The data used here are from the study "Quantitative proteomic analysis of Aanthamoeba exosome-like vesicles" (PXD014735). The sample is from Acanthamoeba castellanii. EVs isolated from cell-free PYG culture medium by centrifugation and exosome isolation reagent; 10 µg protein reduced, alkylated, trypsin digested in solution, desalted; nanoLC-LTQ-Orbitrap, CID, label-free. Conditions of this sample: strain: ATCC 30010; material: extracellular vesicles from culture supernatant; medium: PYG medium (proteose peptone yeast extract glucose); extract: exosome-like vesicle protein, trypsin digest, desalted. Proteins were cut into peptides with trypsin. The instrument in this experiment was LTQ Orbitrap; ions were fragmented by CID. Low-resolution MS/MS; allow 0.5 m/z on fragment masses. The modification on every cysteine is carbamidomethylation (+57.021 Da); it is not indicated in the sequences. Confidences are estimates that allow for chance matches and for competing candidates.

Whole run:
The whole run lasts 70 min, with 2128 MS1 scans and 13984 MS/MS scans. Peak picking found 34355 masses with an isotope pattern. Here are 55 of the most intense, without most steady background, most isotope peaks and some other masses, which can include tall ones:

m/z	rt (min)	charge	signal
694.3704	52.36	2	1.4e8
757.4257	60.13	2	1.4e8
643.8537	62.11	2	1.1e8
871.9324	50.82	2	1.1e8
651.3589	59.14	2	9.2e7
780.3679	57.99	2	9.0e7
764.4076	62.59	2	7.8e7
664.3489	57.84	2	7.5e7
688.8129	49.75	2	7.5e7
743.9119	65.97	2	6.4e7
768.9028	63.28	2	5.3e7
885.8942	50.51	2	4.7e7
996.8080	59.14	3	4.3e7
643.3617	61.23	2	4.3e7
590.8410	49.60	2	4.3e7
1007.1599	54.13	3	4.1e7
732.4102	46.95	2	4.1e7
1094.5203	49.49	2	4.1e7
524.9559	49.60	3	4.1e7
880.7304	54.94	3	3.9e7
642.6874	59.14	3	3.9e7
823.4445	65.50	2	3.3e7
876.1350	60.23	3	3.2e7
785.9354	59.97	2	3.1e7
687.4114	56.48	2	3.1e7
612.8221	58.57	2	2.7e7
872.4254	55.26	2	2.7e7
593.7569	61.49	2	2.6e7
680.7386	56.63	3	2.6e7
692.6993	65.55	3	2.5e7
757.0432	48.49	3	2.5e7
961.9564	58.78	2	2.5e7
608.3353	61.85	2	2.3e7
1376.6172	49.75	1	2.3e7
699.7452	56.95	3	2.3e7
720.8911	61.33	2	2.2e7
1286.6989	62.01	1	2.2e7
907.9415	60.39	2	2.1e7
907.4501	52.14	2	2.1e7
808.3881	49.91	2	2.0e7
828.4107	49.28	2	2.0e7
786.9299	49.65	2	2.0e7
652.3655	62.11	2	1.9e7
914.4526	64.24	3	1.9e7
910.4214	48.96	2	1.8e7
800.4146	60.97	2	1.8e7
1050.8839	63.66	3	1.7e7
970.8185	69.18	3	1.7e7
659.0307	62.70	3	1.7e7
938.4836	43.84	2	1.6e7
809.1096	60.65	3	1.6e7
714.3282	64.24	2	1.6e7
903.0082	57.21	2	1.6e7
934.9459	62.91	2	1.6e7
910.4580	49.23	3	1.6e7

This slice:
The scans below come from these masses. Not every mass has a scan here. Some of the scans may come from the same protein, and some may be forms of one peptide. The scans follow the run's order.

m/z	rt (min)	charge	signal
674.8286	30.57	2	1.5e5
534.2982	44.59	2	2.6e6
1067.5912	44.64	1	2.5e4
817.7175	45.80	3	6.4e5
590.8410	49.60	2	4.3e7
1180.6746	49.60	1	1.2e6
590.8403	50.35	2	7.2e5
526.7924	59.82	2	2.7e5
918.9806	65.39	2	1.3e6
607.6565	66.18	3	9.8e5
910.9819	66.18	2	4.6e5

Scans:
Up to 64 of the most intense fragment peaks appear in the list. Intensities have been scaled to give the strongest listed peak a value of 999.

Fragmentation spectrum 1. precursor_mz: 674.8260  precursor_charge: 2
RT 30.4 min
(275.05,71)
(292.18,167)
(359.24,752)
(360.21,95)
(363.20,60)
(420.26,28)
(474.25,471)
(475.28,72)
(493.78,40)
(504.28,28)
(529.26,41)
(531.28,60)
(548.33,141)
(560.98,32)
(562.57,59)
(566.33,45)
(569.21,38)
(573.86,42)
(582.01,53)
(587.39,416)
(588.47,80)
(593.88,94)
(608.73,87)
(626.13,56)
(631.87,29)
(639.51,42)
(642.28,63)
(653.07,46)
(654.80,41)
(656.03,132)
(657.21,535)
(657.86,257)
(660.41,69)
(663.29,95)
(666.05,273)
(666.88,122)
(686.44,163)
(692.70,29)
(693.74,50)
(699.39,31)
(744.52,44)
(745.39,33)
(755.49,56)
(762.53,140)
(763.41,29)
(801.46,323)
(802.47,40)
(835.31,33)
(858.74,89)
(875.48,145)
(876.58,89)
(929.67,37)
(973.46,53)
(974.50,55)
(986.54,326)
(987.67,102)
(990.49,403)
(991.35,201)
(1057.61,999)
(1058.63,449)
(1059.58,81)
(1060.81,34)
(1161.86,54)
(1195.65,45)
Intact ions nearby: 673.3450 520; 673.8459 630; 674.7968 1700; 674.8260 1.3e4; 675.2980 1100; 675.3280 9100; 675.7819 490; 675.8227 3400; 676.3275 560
Explained peaks: y3 +PSR (359.24); y4 +D (474.25); y5 +L (587.39); y6 +V (686.44); y7 +D (801.46); y8 +Q (929.67); y9 +G (986.54); y9++ (493.78); y10 +A (1057.61); b2 +YQ (292.18); b3 +A (363.20); b4 +G (420.26); b5 +Q (548.33); b6 +D (663.29); b7 +V (762.53); b8 +L (875.48); b9 +D (990.49); b5-NH3 (531.28); b7-H2O (744.52); b9-NH3 (973.46); precursor-H2O++ (666.05); y3 M+1 (360.21); y4 M+1 (475.28); y5 M+1 (588.47); b7 M+1 (763.41); y7 M+1 (802.47); b8 M+1 (876.58); y9 M+1 (987.67); b9 M+1 (991.35); y10 M+1 (1058.63)
Candidate peptides: {"YQAGQDVLDPSR": "99%"}
From: Chorismate mutase subfamily protein (ACA1_187750, L8GTD0)

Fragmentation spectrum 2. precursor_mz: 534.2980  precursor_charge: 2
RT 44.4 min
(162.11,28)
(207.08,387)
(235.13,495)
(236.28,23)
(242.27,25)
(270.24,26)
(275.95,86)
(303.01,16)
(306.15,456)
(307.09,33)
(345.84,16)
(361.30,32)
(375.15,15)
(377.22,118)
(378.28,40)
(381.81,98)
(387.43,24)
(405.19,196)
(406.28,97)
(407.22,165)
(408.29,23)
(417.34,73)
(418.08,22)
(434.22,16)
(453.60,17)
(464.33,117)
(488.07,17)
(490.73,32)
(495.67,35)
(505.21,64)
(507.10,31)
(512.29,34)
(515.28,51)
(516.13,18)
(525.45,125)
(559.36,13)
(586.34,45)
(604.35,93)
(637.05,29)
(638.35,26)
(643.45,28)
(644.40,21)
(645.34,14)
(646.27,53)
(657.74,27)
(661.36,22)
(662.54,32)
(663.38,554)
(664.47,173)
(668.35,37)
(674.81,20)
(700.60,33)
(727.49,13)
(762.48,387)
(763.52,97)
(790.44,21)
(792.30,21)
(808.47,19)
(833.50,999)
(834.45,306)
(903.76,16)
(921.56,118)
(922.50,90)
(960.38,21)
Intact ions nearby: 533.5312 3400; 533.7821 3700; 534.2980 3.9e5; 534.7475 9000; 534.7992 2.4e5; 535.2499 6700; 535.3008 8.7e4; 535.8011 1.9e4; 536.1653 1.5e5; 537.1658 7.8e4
Explained peaks: y3 +FIK (407.22); y4 +G (464.33); y6 +QA (663.38); y7 +V (762.48); y7++ (381.81); y8 +A (833.50); y8++ (417.34); b2 +SF (235.13); b3 +A (306.15); b4 +V (405.19); b6 +QA (604.35); b7 +G (661.36); b8 +F (808.47); b9 +I (921.56); y2-H2O (242.27); b5-H2O (515.28); b6-H2O (586.34); b7-H2O (643.45); b8-H2O (790.44); a2 (207.08); a4 (377.22); precursor-H2O++ (525.45); y3 M+1 (408.29); b5-H2O M+1 (516.13); y6 M+1 (664.47); y7 M+1 (763.52); y8 M+1 (834.45)
Candidate peptides: {"SFAVQAGFIK": "99%"}
From: Chorismate mutase subfamily protein (ACA1_187750, L8GTD0)

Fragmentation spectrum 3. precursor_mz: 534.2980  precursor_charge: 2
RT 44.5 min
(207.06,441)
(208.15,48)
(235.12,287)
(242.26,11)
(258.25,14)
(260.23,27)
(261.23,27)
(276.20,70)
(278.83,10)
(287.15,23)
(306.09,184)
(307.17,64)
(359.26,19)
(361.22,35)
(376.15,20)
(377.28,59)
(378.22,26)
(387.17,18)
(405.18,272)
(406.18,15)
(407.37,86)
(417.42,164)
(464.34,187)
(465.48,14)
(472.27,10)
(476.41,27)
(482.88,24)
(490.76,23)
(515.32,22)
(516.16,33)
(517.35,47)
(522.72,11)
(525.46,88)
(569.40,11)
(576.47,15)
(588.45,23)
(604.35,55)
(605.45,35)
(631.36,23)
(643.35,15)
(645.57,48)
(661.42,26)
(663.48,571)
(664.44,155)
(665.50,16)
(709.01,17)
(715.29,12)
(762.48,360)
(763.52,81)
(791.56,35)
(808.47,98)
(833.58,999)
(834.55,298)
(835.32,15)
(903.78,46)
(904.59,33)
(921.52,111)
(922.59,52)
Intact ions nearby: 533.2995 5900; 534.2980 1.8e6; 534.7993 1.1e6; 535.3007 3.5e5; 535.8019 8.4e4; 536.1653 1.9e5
The same precursor as scan 2 and at about the same time. Shared peaks include scan 2's b8, b9, y3, y4, y6, y7, y8 and y8++.
Explained peaks: y2 +IK (260.23); y3 +F (407.37); y4 +G (464.34); y6 +QA (663.48); y7 +V (762.48); y8 +A (833.58); y8++ (417.42); b2 +SF (235.12); b3 +A (306.09); b4 +V (405.18); b6 +QA (604.35); b7 +G (661.42); b8 +F (808.47); b9 +I (921.52); y5-H2O (517.35); b5-H2O (515.32); a2 (207.06); a4 (377.28); precursor-H2O++ (525.46); b4 M+1 (406.18); y4 M+1 (465.48); y6 M+1 (664.44); y7 M+1 (763.52); y8 M+1 (834.55); b9 M+1 (922.59)
Candidate peptides: {"SFAVQAGFIK": "99%"}
From: Chorismate mutase subfamily protein (ACA1_187750, L8GTD0)

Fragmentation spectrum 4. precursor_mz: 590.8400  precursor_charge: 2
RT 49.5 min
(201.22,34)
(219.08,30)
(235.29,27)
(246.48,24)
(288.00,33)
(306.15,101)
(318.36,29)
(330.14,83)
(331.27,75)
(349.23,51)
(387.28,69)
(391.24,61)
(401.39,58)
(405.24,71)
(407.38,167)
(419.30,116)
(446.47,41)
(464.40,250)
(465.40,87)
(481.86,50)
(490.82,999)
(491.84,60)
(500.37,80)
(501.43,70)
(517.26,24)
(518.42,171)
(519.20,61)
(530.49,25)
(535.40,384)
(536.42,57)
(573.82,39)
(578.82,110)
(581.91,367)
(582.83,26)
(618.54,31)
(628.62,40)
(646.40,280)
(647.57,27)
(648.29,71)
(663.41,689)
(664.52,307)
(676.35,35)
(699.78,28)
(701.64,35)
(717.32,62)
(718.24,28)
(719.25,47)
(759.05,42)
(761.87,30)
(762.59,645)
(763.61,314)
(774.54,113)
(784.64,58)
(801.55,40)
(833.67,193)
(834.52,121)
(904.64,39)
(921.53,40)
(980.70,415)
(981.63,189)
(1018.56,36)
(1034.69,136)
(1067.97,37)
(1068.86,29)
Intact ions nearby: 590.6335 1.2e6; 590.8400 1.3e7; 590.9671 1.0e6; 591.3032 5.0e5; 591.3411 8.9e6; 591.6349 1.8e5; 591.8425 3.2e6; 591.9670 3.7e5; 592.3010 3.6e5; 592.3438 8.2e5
Against scan 2, this peptide measures about 113.08 Da heavier. Recurring here: scan 2's y3, y4, y6, y7 and y8. Moved by the same mass: scan 2's b3 to 419.30 (b4 here), b4 to 518.42 (b5 here), b7 to 774.54 (b8 here), b8 to 921.53 (b9 here), b9 to 1034.69 (b10 here).
Explained peaks: y3 +FIK (407.38); y4 +G (464.40); y5 +A (535.40); y6 +Q (663.41); y7 +V (762.59); y8 +A (833.67); y9 +F (980.70); y9++ (490.82); b2 +LS (201.22); b4 +FA (419.30); b5 +V (518.42); b6 +Q (646.40); b8 +AG (774.54); b9 +F (921.53); b10 +I (1034.69); y4-H2O (446.47); b3-H2O (330.14); b4-H2O (401.39); b5-H2O (500.37); b9-NH3 (904.64); precursor-H2O++ (581.91); y4 M+1 (465.40); y5 M+1 (536.42); b6 M+1 (647.57); y6 M+1 (664.52); y7 M+1 (763.61); y8 M+1 (834.52); y9 M+1 (981.63)
Candidate peptides: {"LSFAVQAGFIK": "99%"}
From: Chorismate mutase subfamily protein (ACA1_187750, L8GTD0)

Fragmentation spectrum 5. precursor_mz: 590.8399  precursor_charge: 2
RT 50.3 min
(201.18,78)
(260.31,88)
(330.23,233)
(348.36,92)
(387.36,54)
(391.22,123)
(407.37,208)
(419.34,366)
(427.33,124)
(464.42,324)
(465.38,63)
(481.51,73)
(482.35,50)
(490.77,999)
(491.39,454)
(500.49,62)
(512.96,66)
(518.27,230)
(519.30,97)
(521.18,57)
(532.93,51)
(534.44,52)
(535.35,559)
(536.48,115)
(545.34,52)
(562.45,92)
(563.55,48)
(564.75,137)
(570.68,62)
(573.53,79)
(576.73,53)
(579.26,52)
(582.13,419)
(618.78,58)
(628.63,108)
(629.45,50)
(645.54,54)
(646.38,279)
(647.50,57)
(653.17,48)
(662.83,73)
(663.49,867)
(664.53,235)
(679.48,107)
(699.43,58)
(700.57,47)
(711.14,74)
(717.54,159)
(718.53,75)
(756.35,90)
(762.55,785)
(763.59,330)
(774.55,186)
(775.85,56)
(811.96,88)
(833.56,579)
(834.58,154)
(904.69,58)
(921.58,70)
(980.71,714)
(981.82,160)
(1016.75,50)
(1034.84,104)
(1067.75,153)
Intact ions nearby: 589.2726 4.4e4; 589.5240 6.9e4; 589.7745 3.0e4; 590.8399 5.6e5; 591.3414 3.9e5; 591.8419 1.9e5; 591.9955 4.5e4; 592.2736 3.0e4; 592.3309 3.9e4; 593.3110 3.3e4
Same precursor as scan 4. Shared peaks include scan 4's y3, y4, y5, y6, y7, y8, y9 and y9++.
Explained peaks: y2 +IK (260.31); y3 +F (407.37); y4 +G (464.42); y5 +A (535.35); y6 +Q (663.49); y7 +V (762.55); y8 +A (833.56); y9 +F (980.71); y9++ (490.77); y10 +S (1067.75); y10++ (534.44); b2 +LS (201.18); b3 +F (348.36); b4 +A (419.34); b6 +VQ (646.38); b7 +A (717.54); b8 +G (774.55); b9 +F (921.58); y6-H2O (645.54); b3-H2O (330.23); b5-H2O (500.49); b7-H2O (699.43); b9-NH3 (904.69); b10-H2O (1016.75); precursor-H2O++ (582.13); y4 M+1 (465.38); y5 M+1 (536.48); b6 M+1 (647.50); y6 M+1 (664.53); b7 M+1 (718.53); y7 M+1 (763.59); y8 M+1 (834.58); y9 M+1 (981.82)
Candidate peptides: {"LSFAVQAGFIK": "99%"}
From: Chorismate mutase subfamily protein (ACA1_187750, L8GTD0)

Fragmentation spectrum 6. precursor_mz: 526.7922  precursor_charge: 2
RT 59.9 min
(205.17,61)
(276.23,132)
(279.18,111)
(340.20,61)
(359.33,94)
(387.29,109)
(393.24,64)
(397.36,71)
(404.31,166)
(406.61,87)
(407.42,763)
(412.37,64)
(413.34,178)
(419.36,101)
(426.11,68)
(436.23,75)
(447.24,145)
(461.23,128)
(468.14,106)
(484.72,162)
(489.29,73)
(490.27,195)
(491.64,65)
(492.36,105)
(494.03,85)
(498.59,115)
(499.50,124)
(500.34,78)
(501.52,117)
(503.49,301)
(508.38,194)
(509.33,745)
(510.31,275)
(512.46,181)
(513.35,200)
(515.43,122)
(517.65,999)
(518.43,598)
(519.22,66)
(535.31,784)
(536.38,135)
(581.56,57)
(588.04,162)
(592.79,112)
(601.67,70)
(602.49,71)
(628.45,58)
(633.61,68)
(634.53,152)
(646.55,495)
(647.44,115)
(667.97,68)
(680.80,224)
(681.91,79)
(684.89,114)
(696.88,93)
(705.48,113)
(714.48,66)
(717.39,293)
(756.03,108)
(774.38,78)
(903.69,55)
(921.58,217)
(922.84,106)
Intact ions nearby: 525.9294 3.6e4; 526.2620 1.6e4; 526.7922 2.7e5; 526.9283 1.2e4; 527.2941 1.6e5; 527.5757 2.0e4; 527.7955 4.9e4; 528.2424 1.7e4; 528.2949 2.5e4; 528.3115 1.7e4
Relative to scan 5, the neutral mass is about 128.10 Da lighter. Recurring here: scan 5's b4, b6, b7, b8 and b9. Shifted by that mass: that scan's y3 to 279.18 (y2 here), y5 to 407.42 (y4 here), y6 to 535.31 (y5 here), y7 to 634.53 (y6 here), y8 to 705.48 (y7 here).
Explained peaks: y2 +FI (279.18); y4 +AG (407.42); y5 +Q (535.31); y6 +V (634.53); y7 +A (705.48); b4 (419.36); b6 +VQ (646.55); b7 +A (717.39); b8 +G (774.38); b9 +F (921.58); b6-H2O (628.45); b9-H2O (903.69); precursor-H2O++ (517.65); y5 M+1 (536.38); b6 M+1 (647.44)
Candidate peptides: {"LSFAVQAGFI": "99%"}
From: Chorismate mutase subfamily protein (ACA1_187750, L8GTD0)

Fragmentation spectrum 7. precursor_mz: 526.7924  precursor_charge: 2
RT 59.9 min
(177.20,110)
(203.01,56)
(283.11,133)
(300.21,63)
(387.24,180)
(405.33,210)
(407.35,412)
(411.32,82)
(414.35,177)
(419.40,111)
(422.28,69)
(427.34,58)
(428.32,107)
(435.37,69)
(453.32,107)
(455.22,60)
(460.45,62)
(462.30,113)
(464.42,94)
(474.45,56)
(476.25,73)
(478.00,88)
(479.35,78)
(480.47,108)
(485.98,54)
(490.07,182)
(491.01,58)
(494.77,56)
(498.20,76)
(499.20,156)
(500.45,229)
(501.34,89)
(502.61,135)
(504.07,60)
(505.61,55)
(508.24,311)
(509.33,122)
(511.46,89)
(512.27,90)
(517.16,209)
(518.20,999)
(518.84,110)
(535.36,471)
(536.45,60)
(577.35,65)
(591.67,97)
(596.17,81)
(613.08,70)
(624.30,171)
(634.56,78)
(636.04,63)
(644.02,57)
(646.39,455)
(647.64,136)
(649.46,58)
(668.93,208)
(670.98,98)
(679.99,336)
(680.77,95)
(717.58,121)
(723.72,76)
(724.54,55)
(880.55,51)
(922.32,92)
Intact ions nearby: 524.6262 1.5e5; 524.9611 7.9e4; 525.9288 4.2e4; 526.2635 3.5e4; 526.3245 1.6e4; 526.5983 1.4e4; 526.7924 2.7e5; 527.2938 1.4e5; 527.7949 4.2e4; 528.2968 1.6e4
Explained peaks: y4 (407.35); y5 +Q (535.36); y6 +V (634.56); b4 (419.40); b6 +VQ (646.39); b7 +A (717.58); b5-H2O (500.45); precursor-H2O++ (518.20); b5-H2O M+1 (501.34); y5 M+1 (536.45)
Candidate peptides: {"LSFAVQAGFI": "45%"}
From: Chorismate mutase subfamily protein (ACA1_187750, L8GTD0), if the peptide is right

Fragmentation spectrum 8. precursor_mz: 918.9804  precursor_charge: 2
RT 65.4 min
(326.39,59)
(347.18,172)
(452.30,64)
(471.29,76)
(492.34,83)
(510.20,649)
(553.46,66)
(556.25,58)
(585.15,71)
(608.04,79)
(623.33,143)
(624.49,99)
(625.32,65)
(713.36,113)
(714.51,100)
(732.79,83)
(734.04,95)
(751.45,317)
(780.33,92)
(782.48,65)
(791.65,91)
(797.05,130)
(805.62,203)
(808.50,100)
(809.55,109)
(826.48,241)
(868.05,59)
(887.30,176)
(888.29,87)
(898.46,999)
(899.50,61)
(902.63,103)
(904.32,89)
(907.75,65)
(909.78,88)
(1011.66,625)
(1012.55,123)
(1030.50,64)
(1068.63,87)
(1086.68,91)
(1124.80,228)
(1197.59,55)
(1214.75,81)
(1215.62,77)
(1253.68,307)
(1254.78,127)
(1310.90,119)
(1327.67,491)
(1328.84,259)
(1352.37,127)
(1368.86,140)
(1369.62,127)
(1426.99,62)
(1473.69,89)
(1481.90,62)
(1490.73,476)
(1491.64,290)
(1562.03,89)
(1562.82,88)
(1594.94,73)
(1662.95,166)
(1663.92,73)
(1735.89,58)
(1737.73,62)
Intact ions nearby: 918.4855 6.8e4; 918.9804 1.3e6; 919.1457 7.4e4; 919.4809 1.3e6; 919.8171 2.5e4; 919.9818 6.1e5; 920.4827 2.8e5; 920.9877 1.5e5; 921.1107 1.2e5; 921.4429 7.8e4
Explained peaks: y3 +ATR (347.18); y4 +Y (510.20); y5 +L (623.33); y6 +Q (751.45); y7 +M[Oxidation] (898.46); y8 +I (1011.66); y9 +L (1124.80); y10 +E (1253.68); y11 +D (1368.86); y12 +L (1481.90); y13++ +Q (805.62); b6 (713.36); b7 +L (826.48); b9 +IM[Oxidation] (1086.68); b10 +Q (1214.75); b11 +L (1327.67); b12 +Y (1490.73); b14 +AT (1662.95); y4-H2O (492.34); b4-NH3 (452.30); b7-H2O (808.50); b9-H2O (1068.63); b10-NH3 (1197.59); b12-NH3 (1473.69); a5 (556.25); y7 M+1 (899.50); y8 M+1 (1012.55); b10 M+1 (1215.62); y10 M+1 (1254.78); b11 M+1 (1328.84); b12 M+1 (1491.64); b14 M+1 (1663.92)
Candidate peptides: {"INQLDELIM[Oxidation]QLYATR": "50%", "INQLDELLM[Oxidation]QLYATR": "50%"}
Leucine and isoleucine cannot be told apart here.
From: Chorismate mutase subfamily protein (ACA1_187750, L8GTD0)

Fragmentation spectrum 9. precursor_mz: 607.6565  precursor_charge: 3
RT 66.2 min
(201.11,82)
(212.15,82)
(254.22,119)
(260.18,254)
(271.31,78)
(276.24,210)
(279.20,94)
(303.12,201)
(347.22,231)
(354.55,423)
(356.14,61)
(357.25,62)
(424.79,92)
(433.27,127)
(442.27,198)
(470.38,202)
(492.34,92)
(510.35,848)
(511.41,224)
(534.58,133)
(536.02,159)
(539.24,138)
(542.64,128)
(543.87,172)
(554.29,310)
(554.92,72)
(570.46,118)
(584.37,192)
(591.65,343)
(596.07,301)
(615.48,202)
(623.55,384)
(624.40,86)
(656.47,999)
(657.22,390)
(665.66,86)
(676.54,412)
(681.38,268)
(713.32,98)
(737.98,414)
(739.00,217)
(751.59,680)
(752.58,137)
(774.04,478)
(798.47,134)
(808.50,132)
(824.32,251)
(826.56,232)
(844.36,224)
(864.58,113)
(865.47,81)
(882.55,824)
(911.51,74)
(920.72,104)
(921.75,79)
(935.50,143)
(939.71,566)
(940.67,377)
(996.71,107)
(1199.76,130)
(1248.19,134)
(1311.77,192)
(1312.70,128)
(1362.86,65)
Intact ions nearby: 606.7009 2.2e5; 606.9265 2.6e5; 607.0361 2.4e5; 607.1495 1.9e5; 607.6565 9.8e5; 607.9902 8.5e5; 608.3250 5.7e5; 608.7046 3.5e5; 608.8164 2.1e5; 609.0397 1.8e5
Explained peaks: y2 +TR (276.24); y3 +A (347.22); y4 +Y (510.35); y5 +L (623.55); y6 +Q (751.59); y7 +M (882.55); y9++ +LI (554.92); b3 +INQ (356.14); b5 +LD (584.37); b6 +E (713.32); b6++ (357.25); b7 +L (826.56); b8 +I (939.71); b8++ (470.38); b9++ +M (536.02); b11 +QL (1311.77); b11++ (656.47); b12++ +Y (737.98); b14++ +AT (824.32); y4-H2O (492.34); b7-H2O (808.50); y4 M+1 (511.41); y5 M+1 (624.40); y6 M+1 (752.58); b8 M+1 (940.67); b11 M+1 (1312.70)
Candidate peptides: {"INQLDELIMQLYATR": "50%", "INQLDELLMQLYATR": "50%"}
Leucine and isoleucine cannot be told apart here.
From: Chorismate mutase subfamily protein (ACA1_187750, L8GTD0)

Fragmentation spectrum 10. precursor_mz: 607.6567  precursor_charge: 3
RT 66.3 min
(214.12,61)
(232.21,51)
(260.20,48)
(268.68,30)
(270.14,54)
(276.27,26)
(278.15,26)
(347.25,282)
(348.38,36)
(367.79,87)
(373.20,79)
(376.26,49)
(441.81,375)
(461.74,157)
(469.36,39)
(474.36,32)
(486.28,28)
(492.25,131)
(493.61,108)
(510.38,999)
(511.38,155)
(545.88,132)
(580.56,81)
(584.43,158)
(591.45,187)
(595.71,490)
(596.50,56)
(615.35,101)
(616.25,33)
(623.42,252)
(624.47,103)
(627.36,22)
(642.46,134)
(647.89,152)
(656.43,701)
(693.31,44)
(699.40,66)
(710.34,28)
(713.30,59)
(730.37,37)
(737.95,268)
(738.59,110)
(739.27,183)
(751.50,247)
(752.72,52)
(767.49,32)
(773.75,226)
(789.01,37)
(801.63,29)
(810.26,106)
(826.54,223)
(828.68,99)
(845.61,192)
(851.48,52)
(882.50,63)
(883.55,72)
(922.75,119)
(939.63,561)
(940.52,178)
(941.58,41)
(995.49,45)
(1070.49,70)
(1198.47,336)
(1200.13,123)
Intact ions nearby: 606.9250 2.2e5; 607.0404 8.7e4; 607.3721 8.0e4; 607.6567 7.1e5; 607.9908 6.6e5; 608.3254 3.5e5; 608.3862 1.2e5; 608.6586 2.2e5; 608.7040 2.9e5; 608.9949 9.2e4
Explained peaks: y2 +TR (276.27); y3 +A (347.25); y4 +Y (510.38); y5 +L (623.42); y6 +Q (751.50); y6++ (376.26); y7 +M (882.50); y7++ (441.81); y8 +I (995.49); b4 (469.36); b5 +D (584.43); b6 +E (713.30); b7 +L (826.54); b8 +I (939.63); b11++ +MQL (656.43); b12++ +Y (737.95); b13++ +A (773.75); y4-H2O (492.25); y9-H2O++ (545.88); y14-H2O++ (845.61); y4 M+1 (511.38); y5 M+1 (624.47); b8 M+1 (940.52)
Candidate peptides: {"INQLDELIMQLYATR": "50%", "INQLDELLMQLYATR": "50%"}
Leucine and isoleucine cannot be told apart here.
From: Chorismate mutase subfamily protein (ACA1_187750, L8GTD0)

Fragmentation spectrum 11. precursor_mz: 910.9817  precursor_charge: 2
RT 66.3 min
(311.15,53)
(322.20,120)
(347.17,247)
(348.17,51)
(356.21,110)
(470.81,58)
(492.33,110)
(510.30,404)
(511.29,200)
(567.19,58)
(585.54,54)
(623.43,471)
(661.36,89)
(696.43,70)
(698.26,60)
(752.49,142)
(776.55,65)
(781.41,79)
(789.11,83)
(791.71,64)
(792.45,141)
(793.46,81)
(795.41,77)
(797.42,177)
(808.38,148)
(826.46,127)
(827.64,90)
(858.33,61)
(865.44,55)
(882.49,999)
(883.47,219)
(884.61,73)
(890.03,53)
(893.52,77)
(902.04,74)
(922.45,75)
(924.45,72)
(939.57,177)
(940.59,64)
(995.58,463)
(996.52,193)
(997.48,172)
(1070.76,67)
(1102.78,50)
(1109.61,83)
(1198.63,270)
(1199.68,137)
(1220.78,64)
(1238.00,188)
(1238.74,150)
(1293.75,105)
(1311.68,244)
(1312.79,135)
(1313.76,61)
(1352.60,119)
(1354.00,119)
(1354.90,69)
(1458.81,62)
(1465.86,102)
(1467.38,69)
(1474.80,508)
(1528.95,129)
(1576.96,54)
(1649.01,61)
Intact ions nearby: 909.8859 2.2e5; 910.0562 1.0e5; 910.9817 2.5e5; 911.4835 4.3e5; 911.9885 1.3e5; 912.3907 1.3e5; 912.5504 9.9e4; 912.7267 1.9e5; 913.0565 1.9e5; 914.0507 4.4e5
Explained peaks: y3 +ATR (347.17); y4 +Y (510.30); y5 +L (623.43); y7 +MQ (882.49); y8 +I (995.58); y11 +DEL (1352.60); y12 +L (1465.86); y13++ +Q (797.42); b3 +INQ (356.21); b7 (826.46); b8 +I (939.57); b9 +M (1070.76); b10 +Q (1198.63); b11 +L (1311.68); b12 +Y (1474.80); y4-H2O (492.33); y7-NH3 (865.44); y10-NH3 (1220.78); y13-NH3 (1576.96); b5-NH3 (567.19); b6-NH3 (696.43); b7-H2O (808.38); b8-NH3 (922.45); b11-H2O (1293.75); precursor-H2O++ (902.04); y7 M+1 (883.47); b8 M+1 (940.59); y8 M+1 (996.52); b10 M+1 (1199.68); b11 M+1 (1312.79)
Candidate peptides: {"INQLDELIMQLYATR": "50%", "INQLDELLMQLYATR": "50%"}
Leucine and isoleucine cannot be told apart here.
From: Chorismate mutase subfamily protein (ACA1_187750, L8GTD0)

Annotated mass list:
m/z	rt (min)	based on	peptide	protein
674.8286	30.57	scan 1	YQAGQDVLDPSR	Chorismate mutase subfamily protein (L8GTD0)
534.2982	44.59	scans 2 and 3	SFAVQAGFIK	Chorismate mutase subfamily protein (L8GTD0)
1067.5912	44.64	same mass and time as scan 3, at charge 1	SFAVQAGFIK	Chorismate mutase subfamily protein (L8GTD0)
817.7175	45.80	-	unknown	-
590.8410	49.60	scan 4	LSFAVQAGFIK	Chorismate mutase subfamily protein (L8GTD0)
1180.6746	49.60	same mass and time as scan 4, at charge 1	LSFAVQAGFIK	Chorismate mutase subfamily protein (L8GTD0)
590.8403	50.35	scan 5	LSFAVQAGFIK	Chorismate mutase subfamily protein (L8GTD0)
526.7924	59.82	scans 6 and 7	LSFAVQAGFI	Chorismate mutase subfamily protein (L8GTD0)
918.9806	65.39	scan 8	INQLDELIM[Oxidation]QLYATR (I or L uncertain)	Chorismate mutase subfamily protein (L8GTD0)
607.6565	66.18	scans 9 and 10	INQLDELIMQLYATR (I or L uncertain)	Chorismate mutase subfamily protein (L8GTD0)
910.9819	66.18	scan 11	INQLDELIMQLYATR (I or L uncertain)	Chorismate mutase subfamily protein (L8GTD0)

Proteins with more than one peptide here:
- Scans 1, 2, 3, 4, 5, 6, 8, 9, 10 and 11: 5 peptides of Chorismate mutase subfamily protein (ACA1_187750, L8GTD0). These scans cover residues 101-138 of its 197 residues. Scan 7 may belong here too.